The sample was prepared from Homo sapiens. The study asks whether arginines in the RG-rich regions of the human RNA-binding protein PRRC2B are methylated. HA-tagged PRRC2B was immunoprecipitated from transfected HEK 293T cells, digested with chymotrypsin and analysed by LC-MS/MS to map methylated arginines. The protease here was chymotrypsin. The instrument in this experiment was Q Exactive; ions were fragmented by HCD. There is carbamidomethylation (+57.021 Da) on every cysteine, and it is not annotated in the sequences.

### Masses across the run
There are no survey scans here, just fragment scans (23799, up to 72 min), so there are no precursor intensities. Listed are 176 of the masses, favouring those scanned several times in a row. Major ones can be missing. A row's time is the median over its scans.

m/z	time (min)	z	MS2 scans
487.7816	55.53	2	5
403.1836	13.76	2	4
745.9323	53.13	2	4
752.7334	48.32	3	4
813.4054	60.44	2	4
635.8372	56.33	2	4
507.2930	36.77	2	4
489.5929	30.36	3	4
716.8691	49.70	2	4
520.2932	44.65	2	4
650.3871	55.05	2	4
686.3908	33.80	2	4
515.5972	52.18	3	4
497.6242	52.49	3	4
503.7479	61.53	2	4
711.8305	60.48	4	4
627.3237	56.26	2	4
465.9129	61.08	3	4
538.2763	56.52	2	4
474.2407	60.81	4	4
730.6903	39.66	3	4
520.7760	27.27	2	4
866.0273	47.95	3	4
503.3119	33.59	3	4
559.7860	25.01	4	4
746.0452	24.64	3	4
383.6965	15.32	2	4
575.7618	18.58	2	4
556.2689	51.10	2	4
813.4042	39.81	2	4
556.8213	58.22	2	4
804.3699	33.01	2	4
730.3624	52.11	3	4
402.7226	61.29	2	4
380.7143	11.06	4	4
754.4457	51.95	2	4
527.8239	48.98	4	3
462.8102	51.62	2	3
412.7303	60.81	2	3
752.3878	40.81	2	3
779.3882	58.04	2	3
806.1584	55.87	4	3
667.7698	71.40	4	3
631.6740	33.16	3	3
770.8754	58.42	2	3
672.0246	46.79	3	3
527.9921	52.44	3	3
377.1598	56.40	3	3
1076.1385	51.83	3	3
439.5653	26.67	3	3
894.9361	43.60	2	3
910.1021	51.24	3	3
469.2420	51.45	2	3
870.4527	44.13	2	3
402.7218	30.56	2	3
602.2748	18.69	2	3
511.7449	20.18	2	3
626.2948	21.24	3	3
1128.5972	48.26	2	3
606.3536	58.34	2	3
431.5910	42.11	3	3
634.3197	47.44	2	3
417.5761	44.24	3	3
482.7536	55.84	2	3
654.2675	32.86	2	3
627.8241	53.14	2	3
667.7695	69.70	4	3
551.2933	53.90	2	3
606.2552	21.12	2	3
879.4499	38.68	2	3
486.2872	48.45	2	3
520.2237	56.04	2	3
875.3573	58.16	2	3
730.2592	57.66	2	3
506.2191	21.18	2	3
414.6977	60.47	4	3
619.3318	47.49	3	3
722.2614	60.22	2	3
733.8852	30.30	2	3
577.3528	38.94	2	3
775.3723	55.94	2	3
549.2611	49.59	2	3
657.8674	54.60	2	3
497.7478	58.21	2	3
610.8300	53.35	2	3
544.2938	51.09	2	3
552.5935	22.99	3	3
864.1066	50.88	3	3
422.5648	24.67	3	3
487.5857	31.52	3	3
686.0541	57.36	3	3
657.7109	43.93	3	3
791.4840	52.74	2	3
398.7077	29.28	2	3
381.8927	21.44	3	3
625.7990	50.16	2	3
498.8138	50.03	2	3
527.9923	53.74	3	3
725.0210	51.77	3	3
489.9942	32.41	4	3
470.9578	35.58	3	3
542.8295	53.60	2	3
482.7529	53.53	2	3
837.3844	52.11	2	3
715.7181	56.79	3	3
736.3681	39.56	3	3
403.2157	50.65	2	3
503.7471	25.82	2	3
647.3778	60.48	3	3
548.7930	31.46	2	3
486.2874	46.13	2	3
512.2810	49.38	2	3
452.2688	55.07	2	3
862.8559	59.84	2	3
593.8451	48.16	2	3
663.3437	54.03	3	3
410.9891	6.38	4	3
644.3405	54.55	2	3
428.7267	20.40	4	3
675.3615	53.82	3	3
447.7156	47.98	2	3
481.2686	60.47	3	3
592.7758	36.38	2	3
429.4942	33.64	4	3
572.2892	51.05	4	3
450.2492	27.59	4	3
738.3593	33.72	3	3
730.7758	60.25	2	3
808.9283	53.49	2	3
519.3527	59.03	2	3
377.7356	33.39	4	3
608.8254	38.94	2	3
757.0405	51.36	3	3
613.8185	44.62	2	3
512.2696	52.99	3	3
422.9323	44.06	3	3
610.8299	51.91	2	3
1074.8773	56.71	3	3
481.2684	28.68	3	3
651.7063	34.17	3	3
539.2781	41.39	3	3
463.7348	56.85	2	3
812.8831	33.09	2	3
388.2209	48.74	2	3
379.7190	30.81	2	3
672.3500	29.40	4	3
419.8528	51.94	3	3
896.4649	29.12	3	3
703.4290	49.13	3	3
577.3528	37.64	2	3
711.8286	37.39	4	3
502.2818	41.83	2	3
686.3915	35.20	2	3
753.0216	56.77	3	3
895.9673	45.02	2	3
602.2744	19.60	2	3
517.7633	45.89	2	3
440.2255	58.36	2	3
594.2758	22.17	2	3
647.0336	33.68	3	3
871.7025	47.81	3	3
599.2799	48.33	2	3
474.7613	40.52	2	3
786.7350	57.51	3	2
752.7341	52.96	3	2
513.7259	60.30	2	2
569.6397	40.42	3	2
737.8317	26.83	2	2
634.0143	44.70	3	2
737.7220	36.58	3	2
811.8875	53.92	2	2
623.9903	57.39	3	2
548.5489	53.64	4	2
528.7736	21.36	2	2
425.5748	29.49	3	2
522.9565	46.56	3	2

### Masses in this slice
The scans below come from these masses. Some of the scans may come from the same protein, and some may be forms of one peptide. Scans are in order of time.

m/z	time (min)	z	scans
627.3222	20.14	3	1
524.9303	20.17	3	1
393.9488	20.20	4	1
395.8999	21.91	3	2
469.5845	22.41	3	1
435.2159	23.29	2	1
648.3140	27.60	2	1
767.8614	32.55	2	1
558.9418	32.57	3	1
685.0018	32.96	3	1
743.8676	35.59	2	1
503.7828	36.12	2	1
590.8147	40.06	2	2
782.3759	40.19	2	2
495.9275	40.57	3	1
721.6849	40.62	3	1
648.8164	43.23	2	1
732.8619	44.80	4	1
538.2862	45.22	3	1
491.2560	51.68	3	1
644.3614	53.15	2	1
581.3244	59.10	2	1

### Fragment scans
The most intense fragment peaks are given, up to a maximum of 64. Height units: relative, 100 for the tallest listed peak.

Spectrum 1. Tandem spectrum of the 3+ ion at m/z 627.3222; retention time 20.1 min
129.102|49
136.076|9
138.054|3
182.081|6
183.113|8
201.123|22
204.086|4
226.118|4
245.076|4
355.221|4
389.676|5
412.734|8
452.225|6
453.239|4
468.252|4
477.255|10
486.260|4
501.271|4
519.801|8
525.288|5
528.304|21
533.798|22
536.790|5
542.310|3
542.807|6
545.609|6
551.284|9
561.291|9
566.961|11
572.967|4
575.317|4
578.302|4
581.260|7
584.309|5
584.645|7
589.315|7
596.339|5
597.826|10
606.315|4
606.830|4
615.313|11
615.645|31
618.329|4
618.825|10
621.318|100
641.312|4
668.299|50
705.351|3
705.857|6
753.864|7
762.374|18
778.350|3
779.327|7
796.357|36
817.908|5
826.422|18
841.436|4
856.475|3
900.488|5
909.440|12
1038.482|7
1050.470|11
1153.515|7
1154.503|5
Possible sequences:
* EVKNKKDELQSERNY (prob. 0.99)
Peaks accounted for:
y1	182.08
y3	452.23
y5	668.30
y6	796.36
y7	909.44
y8	1038.48
y9	1153.52
y10++	641.31
y11++	705.35
y12++	762.37
y13++	826.42
y13+++	551.28
y14+++	584.31
b8++	486.26
b9++	542.81
b10++	606.83
y6-H2O	778.35
y6-NH3	779.33
y6-H2O++	389.68
y12-NH3++	753.86
y13-NH3++	817.91
b6-H2O++	355.22
b7-H2O++	412.73
b8-H2O++	477.26
b9-H2O++	533.80
b10-H2O++	597.83
b12-H2O++	705.86
a2	201.12
precursor-H2O+++	621.32
internal-DE	245.08
Y immonium	136.08
y14+++ iso1	584.65

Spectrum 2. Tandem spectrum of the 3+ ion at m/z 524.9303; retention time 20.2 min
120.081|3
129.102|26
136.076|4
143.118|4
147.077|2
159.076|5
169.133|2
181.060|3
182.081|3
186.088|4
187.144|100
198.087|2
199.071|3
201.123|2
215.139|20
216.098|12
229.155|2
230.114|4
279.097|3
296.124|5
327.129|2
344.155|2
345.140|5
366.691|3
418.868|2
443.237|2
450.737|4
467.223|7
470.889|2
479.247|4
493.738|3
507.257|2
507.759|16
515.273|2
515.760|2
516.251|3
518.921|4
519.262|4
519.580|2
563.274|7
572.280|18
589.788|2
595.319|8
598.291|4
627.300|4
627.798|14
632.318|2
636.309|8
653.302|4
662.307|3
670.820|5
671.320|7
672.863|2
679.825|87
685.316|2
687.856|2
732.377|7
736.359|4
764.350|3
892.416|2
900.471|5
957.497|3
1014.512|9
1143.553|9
Possible sequences:
* TLSQEGGPAHKREY (prob. 0.99)
Peaks accounted for:
y1	182.08
y3	467.22
y4	595.32
y5	732.38
y5++	366.69
y7	900.47
y7++	450.74
y8	957.50
y8++	479.25
y9	1014.51
y9++	507.76
y10	1143.55
y10++	572.28
y11++	636.31
y12++	679.83
b2	215.14
y10-H2O++	563.27
y11-H2O++	627.30
y11-NH3++	627.80
y12-H2O++	670.82
a2	187.14
precursor-H2O+++	518.92
internal-SQ-H2O	198.09
internal-LS	201.12
internal-SQ	216.10
internal-SQE-H2O	327.13
internal-SQE	345.14
Y immonium	136.08
y12-H2O++ iso1	671.32

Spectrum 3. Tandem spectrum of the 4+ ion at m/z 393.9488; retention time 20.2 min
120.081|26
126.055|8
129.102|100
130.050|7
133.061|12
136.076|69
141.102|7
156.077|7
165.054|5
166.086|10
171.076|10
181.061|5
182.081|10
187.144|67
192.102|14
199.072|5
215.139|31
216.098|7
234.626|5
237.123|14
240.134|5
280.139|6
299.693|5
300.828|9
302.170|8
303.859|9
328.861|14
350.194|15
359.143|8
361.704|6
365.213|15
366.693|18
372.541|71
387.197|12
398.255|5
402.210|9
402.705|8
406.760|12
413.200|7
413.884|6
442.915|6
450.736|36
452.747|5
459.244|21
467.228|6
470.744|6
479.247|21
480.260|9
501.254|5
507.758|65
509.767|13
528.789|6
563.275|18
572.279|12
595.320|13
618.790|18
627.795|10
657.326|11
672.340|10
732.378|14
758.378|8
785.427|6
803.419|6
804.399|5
Same neutral mass as scan 2, in a different charge state and at about the same time. Recurring here: scan 2's y3, y4, y5, y5++, y7++, y8++, y9++ and y10++.
Possible sequences:
* TLSQEGGPAHKREY (prob. 0.99)
Peaks accounted for:
y1	182.08
y3	467.23
y4	595.32
y5	732.38
y5++	366.69
y6	803.42
y6++	402.21
y7++	450.74
y7+++	300.83
y8++	479.25
y9++	507.76
y10++	572.28
b2	215.14
b3	302.17
y10-H2O++	563.28
y11-NH3++	627.80
b4-NH3	413.20
a2	187.14
internal-SQ	216.10
Y immonium	136.08

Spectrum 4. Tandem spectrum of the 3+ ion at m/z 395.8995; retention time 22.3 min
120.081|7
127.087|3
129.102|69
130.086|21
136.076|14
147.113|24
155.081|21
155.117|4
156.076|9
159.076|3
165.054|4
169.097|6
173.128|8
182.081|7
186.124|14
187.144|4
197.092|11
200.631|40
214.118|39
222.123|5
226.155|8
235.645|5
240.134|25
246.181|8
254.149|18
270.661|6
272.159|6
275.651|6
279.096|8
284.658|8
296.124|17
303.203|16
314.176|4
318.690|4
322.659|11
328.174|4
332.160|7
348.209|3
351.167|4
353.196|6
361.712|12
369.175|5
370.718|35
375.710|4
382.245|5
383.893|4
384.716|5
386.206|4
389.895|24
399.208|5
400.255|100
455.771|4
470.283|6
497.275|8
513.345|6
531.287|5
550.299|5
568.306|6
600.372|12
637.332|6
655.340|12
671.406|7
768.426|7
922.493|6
Possible sequences:
* EKEKASLPGVK (prob. 0.99)
Peaks accounted for:
y1	147.11
y2	246.18
y3	303.20
y4	400.26
y4++	200.63
y6	600.37
y7	671.41
y1-H2O	129.10
y1-NH3	130.09
y4-H2O	382.25
y9-H2O++	455.77
b2-H2O	240.13
b3-H2O	369.18
b4-H2O	497.28
b5-H2O	568.31
b5-H2O++	284.66
b6-H2O	655.34
b6-H2O++	328.17
b7-H2O	768.43
b7-H2O++	384.72
b9-H2O	922.49
precursor-H2O+++	389.90
internal-PG-CO	127.09
internal-PG	155.08
internal-AS	159.08
internal-PGV	254.15
internal-ASL	272.16

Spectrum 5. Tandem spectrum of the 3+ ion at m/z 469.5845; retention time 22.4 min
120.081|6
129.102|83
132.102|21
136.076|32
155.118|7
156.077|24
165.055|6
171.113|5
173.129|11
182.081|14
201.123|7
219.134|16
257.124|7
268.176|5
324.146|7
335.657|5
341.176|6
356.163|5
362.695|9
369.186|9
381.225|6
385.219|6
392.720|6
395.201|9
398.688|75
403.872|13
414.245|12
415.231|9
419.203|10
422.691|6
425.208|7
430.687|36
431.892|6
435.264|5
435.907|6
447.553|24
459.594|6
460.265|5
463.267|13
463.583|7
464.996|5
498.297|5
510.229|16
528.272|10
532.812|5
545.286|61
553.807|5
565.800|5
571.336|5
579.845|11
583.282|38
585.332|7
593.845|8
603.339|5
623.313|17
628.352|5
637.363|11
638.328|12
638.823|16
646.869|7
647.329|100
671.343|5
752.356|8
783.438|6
Possible sequences:
* IKRQEELDRGY (prob. 0.99)
Peaks accounted for:
y1	182.08
y3	395.20
y4	510.23
y5	623.31
y6	752.36
y9++	583.28
y10++	647.33
y10+++	431.89
b6++	392.72
y10-H2O++	638.33
y10-NH3++	638.82
precursor-H2O+++	463.58
internal-LDR	385.22
Y immonium	136.08

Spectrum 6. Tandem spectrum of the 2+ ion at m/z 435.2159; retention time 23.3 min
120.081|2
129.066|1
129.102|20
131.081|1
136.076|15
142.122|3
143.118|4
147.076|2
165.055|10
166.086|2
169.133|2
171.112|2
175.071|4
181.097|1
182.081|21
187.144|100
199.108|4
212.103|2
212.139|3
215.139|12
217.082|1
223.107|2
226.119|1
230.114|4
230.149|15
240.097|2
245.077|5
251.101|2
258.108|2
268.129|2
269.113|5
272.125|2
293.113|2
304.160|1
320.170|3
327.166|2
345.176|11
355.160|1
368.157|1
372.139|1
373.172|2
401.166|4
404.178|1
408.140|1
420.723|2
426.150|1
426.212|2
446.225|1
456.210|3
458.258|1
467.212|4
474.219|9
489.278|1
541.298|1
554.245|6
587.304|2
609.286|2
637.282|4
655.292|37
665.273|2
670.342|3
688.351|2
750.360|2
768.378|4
Possible sequences:
* TLTKDEY (prob. 0.95)
Peaks accounted for:
y1	182.08
y3	426.15
y4	554.25
y5	655.29
y6	768.38
b2	215.14
b6	688.35
y2-H2O	293.11
y3-H2O	408.14
y4-NH3++	269.11
y5-H2O	637.28
y6-H2O	750.36
b5-H2O	541.30
b6-H2O	670.34
a2	187.14
precursor-H2O++	426.21
internal-TK-H2O	212.14
internal-DE-CO	217.08
internal-TK	230.15
internal-DE	245.08
internal-TKD-H2O	327.17
internal-TKD	345.18
internal-KDE-H2O	355.16
internal-KDE	373.17
internal-LTKD	458.26
internal-TKDE	474.22
Y immonium	136.08

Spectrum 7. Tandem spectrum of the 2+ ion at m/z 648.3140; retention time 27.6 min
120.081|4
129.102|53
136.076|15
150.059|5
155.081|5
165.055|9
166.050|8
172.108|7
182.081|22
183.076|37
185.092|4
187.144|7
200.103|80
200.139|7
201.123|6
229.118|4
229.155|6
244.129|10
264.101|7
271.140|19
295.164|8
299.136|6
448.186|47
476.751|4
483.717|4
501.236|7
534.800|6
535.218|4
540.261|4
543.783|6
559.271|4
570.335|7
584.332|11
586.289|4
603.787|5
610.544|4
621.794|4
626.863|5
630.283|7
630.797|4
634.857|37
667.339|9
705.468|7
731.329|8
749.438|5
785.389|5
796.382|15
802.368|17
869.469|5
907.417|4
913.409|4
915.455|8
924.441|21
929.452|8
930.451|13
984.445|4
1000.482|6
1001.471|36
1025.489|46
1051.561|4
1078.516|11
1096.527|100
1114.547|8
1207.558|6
Possible sequences:
* AQATQERTDLY (prob. 0.99)
Peaks accounted for:
y1	182.08
y2	295.16
y5	667.34
y6	796.38
y7	924.44
y8	1025.49
y9	1096.53
b2	200.10
b3	271.14
b7	785.39
b9	1001.47
b9++	501.24
b10	1114.55
y7-NH3	907.42
y9-H2O	1078.52
y10-NH3	1207.56
y10-H2O++	603.79
b2-NH3	183.08
b9-NH3	984.45
a2	172.11
internal-DL-CO	201.12
internal-DL	229.12
Y immonium	136.08

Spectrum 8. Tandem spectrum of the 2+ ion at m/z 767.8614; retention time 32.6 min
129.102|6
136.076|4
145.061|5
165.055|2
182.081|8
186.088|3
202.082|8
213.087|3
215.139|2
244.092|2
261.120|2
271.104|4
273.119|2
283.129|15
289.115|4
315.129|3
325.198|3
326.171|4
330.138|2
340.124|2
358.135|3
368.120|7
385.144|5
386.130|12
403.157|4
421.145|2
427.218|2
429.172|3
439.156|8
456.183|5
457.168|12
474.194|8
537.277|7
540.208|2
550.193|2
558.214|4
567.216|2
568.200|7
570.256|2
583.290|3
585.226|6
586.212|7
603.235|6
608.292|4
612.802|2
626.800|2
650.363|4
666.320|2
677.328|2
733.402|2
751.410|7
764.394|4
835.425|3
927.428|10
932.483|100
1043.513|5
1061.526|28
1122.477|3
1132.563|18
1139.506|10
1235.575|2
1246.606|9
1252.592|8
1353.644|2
Possible sequences:
* SGGSNAEPARPDITY (prob. 0.99)
Peaks accounted for:
y1	182.08
y2	283.13
y5	608.29
y6	764.39
y7	835.43
y8	932.48
y9	1061.53
y10	1132.56
y11	1246.61
b2	145.06
b3	202.08
b4	289.12
b5	403.16
b6	474.19
b7	603.24
b10	927.43
b12	1139.51
b12++	570.26
b13	1252.59
b13++	626.80
b14	1353.64
b14++	677.33
y9-H2O	1043.51
b4-H2O	271.10
b5-H2O	385.14
b5-NH3	386.13
b6-H2O	456.18
b6-NH3	457.17
b7-H2O	585.23
b7-NH3	586.21
b12-NH3	1122.48
b13-NH3	1235.58
a4	261.12
internal-NA	186.09
internal-PD	213.09
internal-IT	215.14
internal-SNA	273.12
internal-NAE	315.13
internal-PAR	325.20
internal-PDI	326.17
internal-GSNA	330.14
internal-PDIT	427.22
internal-PARPD	537.28
internal-PARPDI	650.36
Y immonium	136.08

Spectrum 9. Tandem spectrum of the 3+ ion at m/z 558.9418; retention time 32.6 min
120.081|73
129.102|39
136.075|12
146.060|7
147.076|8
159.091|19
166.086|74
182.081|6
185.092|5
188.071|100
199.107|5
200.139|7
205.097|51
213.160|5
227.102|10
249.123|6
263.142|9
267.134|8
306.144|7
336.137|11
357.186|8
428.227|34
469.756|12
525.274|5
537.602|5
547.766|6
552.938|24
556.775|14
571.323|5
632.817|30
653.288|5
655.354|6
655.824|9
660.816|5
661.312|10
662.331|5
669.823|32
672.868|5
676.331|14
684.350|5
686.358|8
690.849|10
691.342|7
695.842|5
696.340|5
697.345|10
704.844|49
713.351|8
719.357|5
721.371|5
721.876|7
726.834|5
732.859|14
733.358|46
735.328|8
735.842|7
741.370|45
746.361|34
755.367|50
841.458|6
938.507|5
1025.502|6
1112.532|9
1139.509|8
Possible sequences:
* RAEAPPLEREDSGTF (prob. 0.99)
Peaks accounted for:
y1	166.09
y2	267.13
b3	357.19
b4	428.23
b5	525.27
b5++	263.14
b11++	632.82
b12++	676.33
b13++	704.84
b14++	755.37
y2-H2O	249.12
y3-H2O	306.14
b13-H2O++	695.84
b14-H2O++	746.36
precursor-H2O+++	552.94
F immonium	120.08
b13-H2O++ iso1	696.34

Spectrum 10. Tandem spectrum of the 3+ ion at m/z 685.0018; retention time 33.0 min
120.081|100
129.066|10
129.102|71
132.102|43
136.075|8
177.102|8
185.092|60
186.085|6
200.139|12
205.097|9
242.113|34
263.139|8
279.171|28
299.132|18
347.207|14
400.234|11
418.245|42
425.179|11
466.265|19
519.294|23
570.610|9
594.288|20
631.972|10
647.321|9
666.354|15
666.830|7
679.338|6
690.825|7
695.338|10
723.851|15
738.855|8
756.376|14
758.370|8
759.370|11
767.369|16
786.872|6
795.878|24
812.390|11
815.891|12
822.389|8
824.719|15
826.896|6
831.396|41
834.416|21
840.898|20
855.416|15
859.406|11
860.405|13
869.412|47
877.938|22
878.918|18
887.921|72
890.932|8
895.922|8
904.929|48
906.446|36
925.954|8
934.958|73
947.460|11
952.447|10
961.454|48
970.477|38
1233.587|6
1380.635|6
Possible sequences:
* [Acetyl]-AAGGSGVGGKRSSKSDADSGFL (prob. 0.99)
Peaks accounted for:
y1	132.10
y2	279.17
y15++	756.38
y17++	834.42
y18++	877.94
y19++	906.45
y20++	934.96
y21++	970.48
y21+++	647.32
b2	185.09
b3	242.11
b4	299.13
b18++	815.89
b19++	859.41
b20++	887.92
b21++	961.45
y20-H2O++	925.95
b6-H2O	425.18
b10-NH3	767.37
b20-H2O++	878.92
b21-H2O++	952.45
internal-AG	129.07
internal-GF-CO	177.10
internal-AGG	186.09
internal-GF	205.10
F immonium	120.08

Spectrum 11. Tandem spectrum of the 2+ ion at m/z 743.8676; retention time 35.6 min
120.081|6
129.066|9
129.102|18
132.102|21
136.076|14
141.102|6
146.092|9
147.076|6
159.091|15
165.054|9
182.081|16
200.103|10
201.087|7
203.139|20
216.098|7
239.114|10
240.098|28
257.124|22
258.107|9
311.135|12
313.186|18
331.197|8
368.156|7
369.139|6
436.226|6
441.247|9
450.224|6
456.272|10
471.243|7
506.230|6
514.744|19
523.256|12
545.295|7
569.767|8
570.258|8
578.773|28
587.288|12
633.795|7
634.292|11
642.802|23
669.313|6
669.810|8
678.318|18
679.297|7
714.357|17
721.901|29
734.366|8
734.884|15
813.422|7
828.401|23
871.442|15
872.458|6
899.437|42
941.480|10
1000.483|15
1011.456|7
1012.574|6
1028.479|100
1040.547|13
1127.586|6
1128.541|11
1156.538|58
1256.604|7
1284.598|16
Possible sequences:
* LWREENAEQQAL (prob. 0.99)
Peaks accounted for:
y1	132.10
y2	203.14
y3	331.20
b3	456.27
b5	714.36
b6	828.40
b7	899.44
b7++	450.22
b8	1028.48
b8++	514.74
b9	1156.54
b9++	578.77
b10	1284.60
b10++	642.80
b11++	678.32
y3-H2O	313.19
y4-H2O	441.25
b8-NH3	1011.46
b8-NH3++	506.23
b9-H2O++	569.77
b9-NH3++	570.26
b10-H2O++	633.80
b10-NH3++	634.29
b11-H2O++	669.31
b11-NH3++	669.81
a7	871.44
a8	1000.48
a9	1128.54
a10	1256.60
internal-QA	200.10
internal-AE	201.09
internal-EQ-H2O	240.10
internal-QQ	257.12
internal-EQ	258.11
W immonium	159.09

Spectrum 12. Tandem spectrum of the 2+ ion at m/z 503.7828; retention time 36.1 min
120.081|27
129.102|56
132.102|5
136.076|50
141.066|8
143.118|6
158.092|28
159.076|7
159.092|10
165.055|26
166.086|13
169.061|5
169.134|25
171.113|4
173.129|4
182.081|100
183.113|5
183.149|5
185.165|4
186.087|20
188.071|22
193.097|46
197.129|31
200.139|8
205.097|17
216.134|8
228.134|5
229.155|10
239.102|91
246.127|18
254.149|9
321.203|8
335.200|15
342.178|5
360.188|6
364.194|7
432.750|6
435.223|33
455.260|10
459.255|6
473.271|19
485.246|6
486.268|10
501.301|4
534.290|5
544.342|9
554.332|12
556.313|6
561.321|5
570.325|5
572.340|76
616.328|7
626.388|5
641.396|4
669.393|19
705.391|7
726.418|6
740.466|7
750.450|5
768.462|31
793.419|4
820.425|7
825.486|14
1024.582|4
Possible sequences:
* GSSKLVPVGY (prob. 0.99)
Peaks accounted for:
y1	182.08
y2	239.10
y4	435.22
y5	534.29
b4	360.19
b5	473.27
b6	572.34
b7	669.39
b7++	335.20
b8	768.46
b9	825.49
b4-H2O	342.18
b5-H2O	455.26
b5-H2O++	228.13
b6-H2O	554.33
b8-H2O	750.45
a6	544.34
a7	641.40
a8	740.47
internal-VP-CO	169.13
internal-VP	197.13
internal-SK	216.13
internal-PVG	254.15
Y immonium	136.08

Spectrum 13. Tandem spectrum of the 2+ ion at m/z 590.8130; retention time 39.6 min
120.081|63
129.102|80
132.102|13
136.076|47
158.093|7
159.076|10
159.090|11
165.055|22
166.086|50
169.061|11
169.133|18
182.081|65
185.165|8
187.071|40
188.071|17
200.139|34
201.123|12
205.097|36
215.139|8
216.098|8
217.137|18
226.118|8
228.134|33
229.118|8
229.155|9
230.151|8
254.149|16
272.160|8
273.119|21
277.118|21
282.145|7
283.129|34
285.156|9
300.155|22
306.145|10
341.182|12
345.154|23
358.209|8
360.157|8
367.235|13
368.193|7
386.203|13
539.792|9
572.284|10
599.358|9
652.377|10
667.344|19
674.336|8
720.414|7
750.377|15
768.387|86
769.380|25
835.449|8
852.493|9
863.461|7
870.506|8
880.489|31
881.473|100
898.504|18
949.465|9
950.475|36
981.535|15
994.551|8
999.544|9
Possible sequences:
* EGIITRVETY (prob. 0.99)
Peaks accounted for:
y1	182.08
y2	283.13
y5	667.34
y6	768.39
y7	881.47
y8	994.55
b2	187.07
b3	300.16
b8	898.50
b9	999.54
y6-H2O	750.38
y7-H2O	863.46
b2-H2O	169.06
b3-H2O	282.15
b6-H2O	652.38
b8-H2O	880.49
b9-H2O	981.54
a2	159.08
a3	272.16
a8	870.51
internal-VE-CO	201.12
internal-IT	215.14
internal-VE	229.12
Y immonium	136.08

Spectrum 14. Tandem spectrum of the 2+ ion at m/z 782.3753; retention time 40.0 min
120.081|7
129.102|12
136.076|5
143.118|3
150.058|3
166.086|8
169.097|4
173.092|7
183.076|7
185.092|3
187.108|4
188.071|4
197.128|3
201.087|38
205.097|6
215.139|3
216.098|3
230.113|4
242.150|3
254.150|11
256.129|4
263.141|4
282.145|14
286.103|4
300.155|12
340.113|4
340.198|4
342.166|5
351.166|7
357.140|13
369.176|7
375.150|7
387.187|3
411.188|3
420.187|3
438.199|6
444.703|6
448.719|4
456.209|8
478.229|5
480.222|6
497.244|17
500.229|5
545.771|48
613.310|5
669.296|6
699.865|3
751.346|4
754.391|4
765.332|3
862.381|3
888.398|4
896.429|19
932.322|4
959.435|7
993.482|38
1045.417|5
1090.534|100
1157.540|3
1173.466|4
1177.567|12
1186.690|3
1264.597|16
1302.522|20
Possible sequences:
* EAVSSPPPADLCHAL (prob. 0.99)
Peaks accounted for:
y3	340.20
y4	500.23
y5	613.31
y8	896.43
y8++	448.72
y9	993.48
y9++	497.24
y10	1090.53
y10++	545.77
y11	1177.57
y12	1264.60
b2	201.09
b3	300.16
b4	387.19
b2-H2O	183.08
b3-H2O	282.15
b4-H2O	369.18
b5-H2O	456.21
a2	173.09
internal-PA	169.10
internal-SP	185.09
internal-VS	187.11
internal-PPPAD	478.23

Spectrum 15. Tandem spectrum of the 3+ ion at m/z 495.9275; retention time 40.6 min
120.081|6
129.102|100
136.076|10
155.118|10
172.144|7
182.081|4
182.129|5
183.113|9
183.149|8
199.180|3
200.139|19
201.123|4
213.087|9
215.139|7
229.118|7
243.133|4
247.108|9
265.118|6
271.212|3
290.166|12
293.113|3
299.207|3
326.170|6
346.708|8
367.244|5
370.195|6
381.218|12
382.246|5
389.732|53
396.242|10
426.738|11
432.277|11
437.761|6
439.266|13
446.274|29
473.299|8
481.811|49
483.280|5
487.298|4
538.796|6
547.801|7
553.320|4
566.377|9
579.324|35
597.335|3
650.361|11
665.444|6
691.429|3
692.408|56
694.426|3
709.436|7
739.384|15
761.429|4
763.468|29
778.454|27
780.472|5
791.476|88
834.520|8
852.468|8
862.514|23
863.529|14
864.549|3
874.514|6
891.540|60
Possible sequences:
* EYVEILGEQRHL (prob. 0.90)
Peaks accounted for:
y4	553.32
y6	739.38
y6++	370.20
y7	852.47
y7++	426.74
y8++	483.28
y9++	547.80
y10++	597.34
b2	293.11
y9-H2O++	538.80
a2	265.12
Y immonium	136.08

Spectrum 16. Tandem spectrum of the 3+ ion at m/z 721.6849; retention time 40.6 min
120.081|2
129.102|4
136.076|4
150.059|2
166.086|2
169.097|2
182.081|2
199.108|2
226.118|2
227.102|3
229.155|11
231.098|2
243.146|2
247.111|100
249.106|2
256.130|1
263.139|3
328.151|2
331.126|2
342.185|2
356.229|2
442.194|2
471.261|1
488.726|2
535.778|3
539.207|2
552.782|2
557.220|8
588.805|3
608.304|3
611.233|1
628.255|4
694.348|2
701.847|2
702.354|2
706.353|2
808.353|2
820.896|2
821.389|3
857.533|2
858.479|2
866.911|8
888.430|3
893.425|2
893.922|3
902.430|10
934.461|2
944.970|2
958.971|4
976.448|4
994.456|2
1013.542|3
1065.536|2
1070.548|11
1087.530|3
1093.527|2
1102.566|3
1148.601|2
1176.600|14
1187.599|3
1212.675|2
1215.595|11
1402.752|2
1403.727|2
Possible sequences:
* NKLDVRDTAYPETNDAIPM (prob. 0.99)
Peaks accounted for:
y1	150.06
y2	247.11
b2	243.15
b3	356.23
b4	471.26
b9	1013.54
b10	1176.60
b10++	588.81
b12++	701.85
b15++	866.91
b16++	902.43
b17++	958.97
y3-H2O	342.19
b2-NH3	226.12
b16-H2O++	893.43
b16-NH3++	893.92
a10	1148.60
internal-PE-CO	199.11
internal-PE	227.10
internal-ET	231.10
internal-PET	328.15
internal-TND	331.13
internal-PETN	442.19
internal-PETND	557.22
internal-PETNDA	628.26
Y immonium	136.08
b12++ iso1	702.35

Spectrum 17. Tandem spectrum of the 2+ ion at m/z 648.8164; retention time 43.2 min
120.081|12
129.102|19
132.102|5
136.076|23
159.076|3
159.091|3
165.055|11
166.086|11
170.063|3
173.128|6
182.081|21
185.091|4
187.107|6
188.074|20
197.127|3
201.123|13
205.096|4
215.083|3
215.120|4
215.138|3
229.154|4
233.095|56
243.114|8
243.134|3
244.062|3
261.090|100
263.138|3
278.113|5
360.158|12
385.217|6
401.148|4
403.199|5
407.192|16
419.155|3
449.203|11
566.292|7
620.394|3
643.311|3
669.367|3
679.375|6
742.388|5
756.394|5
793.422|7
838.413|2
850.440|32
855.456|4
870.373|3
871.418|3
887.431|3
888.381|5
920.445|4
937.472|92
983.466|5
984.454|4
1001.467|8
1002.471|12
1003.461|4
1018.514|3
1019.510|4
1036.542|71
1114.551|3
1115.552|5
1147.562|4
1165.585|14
Possible sequences:
* MEVSGNLRDLY (prob. 0.99)
Peaks accounted for:
y1	182.08
y4	566.29
y5	679.38
y6	793.42
y7	850.44
y8	937.47
y9	1036.54
y10	1165.59
b2	261.09
b3	360.16
b8	887.43
b9	1002.47
b10	1115.55
y8-NH3	920.45
y9-NH3	1019.51
b9-H2O	984.45
a2	233.10
internal-VS	187.11
internal-LRD	385.22
Y immonium	136.08

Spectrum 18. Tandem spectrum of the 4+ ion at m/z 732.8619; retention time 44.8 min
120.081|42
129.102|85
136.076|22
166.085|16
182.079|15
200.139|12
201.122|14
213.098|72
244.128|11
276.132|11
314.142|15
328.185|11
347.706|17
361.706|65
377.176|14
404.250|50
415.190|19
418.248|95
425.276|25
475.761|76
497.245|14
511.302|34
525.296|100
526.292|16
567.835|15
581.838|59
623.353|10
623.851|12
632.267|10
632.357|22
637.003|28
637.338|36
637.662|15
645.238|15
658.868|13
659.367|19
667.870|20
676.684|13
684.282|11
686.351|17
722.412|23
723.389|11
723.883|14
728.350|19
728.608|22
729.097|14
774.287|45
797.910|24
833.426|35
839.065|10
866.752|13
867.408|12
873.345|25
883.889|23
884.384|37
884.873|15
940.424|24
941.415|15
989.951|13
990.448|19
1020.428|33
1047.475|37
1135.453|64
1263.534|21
Possible sequences:
* RNKVSHIDVITAEMAKDFVEDDTTHG (prob. 0.99)
Peaks accounted for:
y2	213.10
y3	314.14
y4	415.19
y6	645.24
y7	774.29
y8	873.35
y9	1020.43
y10	1135.45
y11	1263.53
y11++	632.27
y16++	883.89
y17++	940.42
y18++	989.95
y19++	1047.48
b6	722.41
b6++	361.71
b7++	418.25
b8++	475.76
b9++	525.30
b10++	581.84
b11++	632.36
b12++	667.87
b14++	797.91
b15++	833.43
b17+++	637.00
b11-H2O++	623.35
b11-NH3++	623.85
b12-H2O++	658.87
b12-NH3++	659.37
b13-H2O++	723.39
b13-NH3++	723.88
precursor-H2O++++	728.35
precursor-NH3++++	728.61
internal-AK	200.14
internal-KD	244.13
internal-IDV	328.19
F immonium	120.08
b17+++ iso1	637.34
y16++ iso1	884.38
y18++ iso1	990.45

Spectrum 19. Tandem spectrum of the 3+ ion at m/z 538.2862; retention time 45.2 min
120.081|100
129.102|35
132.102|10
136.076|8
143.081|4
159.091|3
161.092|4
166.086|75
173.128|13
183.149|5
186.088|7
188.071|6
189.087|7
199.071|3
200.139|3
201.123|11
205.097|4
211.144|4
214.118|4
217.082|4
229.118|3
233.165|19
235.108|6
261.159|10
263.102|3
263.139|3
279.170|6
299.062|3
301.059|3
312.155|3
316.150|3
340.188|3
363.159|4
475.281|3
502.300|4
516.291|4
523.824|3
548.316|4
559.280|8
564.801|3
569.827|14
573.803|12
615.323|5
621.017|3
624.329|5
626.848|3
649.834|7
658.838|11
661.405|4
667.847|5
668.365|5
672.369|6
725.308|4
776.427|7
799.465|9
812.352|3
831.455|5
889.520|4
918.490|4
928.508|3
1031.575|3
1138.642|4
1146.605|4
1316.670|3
Possible sequences:
* STKGKSLESLDTSLF (prob. 0.99)
Peaks accounted for:
y1	166.09
y2	279.17
b2	189.09
b5	502.30
b8	831.46
b9	918.49
b10	1031.58
b10++	516.29
b11	1146.61
b11++	573.80
b12++	624.33
b13++	667.85
y2-H2O	261.16
b11-H2O++	564.80
b12-H2O++	615.32
b13-H2O	1316.67
b13-H2O++	658.84
a2	161.09
internal-SL-CO	173.13
internal-ES-H2O	199.07
internal-SL	201.12
internal-ES	217.08
internal-LD	229.12
internal-SLD	316.15
F immonium	120.08

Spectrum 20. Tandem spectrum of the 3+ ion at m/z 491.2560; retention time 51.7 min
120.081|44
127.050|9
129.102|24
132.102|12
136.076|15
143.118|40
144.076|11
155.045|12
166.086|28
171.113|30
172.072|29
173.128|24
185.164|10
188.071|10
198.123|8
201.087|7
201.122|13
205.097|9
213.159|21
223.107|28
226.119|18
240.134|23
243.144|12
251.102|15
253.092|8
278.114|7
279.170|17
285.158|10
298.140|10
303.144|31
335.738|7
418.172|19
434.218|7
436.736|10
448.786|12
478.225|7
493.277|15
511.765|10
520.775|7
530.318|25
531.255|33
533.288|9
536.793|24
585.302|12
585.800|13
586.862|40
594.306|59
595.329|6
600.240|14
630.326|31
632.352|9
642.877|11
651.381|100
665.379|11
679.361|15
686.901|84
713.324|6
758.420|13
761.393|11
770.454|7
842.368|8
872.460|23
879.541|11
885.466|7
Possible sequences:
* NGIDSINKVLDHF (prob. 0.99)
Peaks accounted for:
y1	166.09
y2	303.14
y3	418.17
y4	531.26
y5	630.33
y6	758.42
y7	872.46
y7++	436.74
y8++	493.28
y9++	536.79
y10++	594.31
y12++	679.36
b2	172.07
b3	285.16
b2-NH3	155.05
a2	144.08
F immonium	120.08

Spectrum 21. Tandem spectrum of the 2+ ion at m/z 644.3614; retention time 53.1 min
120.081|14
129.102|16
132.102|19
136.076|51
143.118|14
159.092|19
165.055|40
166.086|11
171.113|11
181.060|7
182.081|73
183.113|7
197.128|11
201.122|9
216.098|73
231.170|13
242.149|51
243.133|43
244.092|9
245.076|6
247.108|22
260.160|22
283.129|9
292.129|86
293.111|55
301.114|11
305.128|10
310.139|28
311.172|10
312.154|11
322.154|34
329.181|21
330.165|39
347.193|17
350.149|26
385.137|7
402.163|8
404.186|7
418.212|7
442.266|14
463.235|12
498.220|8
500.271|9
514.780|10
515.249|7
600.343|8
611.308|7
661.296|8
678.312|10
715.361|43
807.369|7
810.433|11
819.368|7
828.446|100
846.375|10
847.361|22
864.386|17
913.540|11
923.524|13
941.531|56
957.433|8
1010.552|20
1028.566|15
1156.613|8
Possible sequences:
* KAELGTDLLSQL (prob. 0.99)
Peaks accounted for:
y1	132.10
y2	260.16
y3	347.19
b3	329.18
b4	442.27
b7	715.36
b8	828.45
b9	941.53
b10	1028.57
b10++	514.78
b11	1156.61
y2-H2O	242.15
y2-NH3	243.13
y3-NH3	330.17
b2-NH3	183.11
b3-H2O	311.17
b3-NH3	312.15
b8-H2O	810.43
b9-H2O	923.52
b10-H2O	1010.55
a9	913.54

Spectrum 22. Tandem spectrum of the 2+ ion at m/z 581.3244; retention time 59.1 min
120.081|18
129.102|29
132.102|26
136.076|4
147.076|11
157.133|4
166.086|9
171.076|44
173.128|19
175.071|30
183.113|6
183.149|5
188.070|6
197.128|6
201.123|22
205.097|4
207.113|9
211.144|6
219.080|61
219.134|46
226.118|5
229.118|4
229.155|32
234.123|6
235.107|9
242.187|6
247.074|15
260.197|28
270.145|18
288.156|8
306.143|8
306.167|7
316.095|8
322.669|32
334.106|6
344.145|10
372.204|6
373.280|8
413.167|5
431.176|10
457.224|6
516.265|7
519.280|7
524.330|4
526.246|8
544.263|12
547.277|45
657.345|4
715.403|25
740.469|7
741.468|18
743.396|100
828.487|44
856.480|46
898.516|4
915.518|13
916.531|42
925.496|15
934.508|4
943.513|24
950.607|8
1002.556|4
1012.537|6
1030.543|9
Possible sequences:
* RGWFPVISSL (prob. 0.99)
Peaks accounted for:
y1	132.10
y2	219.13
y3	306.17
b4	547.28
b5++	322.67
b6	743.40
b6++	372.20
b7	856.48
b8	943.51
b9	1030.54
y2-H2O	201.12
y3-H2O	288.16
b8-H2O	925.50
b9-H2O	1012.54
a4	519.28
a6	715.40
a7	828.49
a8	915.52
a9	1002.56
F immonium	120.08

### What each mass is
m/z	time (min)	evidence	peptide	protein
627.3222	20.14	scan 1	EVKNKKDELQSERNY	SMC3
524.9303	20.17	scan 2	TLSQEGGPAHKREY	PRKRA
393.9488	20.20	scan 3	TLSQEGGPAHKREY	PRKRA
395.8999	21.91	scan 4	EKEKASLPGVK	EEF1B2
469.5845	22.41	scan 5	IKRQEELDRGY	SMC3
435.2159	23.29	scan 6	TLTKDEY	-
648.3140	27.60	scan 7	AQATQERTDLY	SMC3
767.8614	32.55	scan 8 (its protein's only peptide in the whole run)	SGGSNAEPARPDITY	CHCHD2 (rests on one peptide)
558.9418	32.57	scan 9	RAEAPPLEREDSGTF	PRKRA
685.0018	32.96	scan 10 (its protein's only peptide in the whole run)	[Acetyl]-AAGGSGVGGKRSSKSDADSGFL	NOP53 (rests on one peptide)
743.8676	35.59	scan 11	LWREENAEQQAL	SMC3
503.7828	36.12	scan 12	GSSKLVPVGY	EEF1B2
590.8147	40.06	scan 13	EGIITRVETY	SMC3
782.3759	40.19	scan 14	EAVSSPPPADLCHAL	EEF1B2
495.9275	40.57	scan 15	EYVEILGEQRHL	SF3A3
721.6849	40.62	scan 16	NKLDVRDTAYPETNDAIPM	SMC3
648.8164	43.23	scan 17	MEVSGNLRDLY	SF3A3
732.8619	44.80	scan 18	RNKVSHIDVITAEMAKDFVEDDTTHG	SMC3
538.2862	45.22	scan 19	STKGKSLESLDTSLF	SF3A3
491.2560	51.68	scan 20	NGIDSINKVLDHF	SMC3
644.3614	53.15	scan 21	KAELGTDLLSQL	SMC3
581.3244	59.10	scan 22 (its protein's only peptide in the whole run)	RGWFPVISSL	SLC25A17 (rests on one peptide)

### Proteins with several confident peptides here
- Scans 1, 5, 7, 11, 13, 16, 18, 20 and 21: 9 peptides of Structural maintenance of chromosomes protein 3 (SMC3, Q9UQE7). These scans cover residues 366-376, 457-483, 507-519, 591-609, 778-789, 822-831, 1001-1011 and 1192-1217 of its 1217 residues.
- Scans 2, 3 and 9: 2 peptides of Interferon-inducible double-stranded RNA-dependent protein kinase activator A (PRKRA, O75569). These scans cover residues 7-21 and 146-159 of its 313 residues.
- Scans 4, 12 and 14: 3 peptides of Elongation factor 1-beta (EEF1B2, P24534). These scans cover residues 39-53, 63-73 and 173-182 of its 225 residues.
- Scans 15, 17 and 19: 3 peptides of Splicing factor 3A subunit 3 (SF3A3, Q12874). These scans cover residues 51-61, 287-301 and 329-340 of its 501 residues.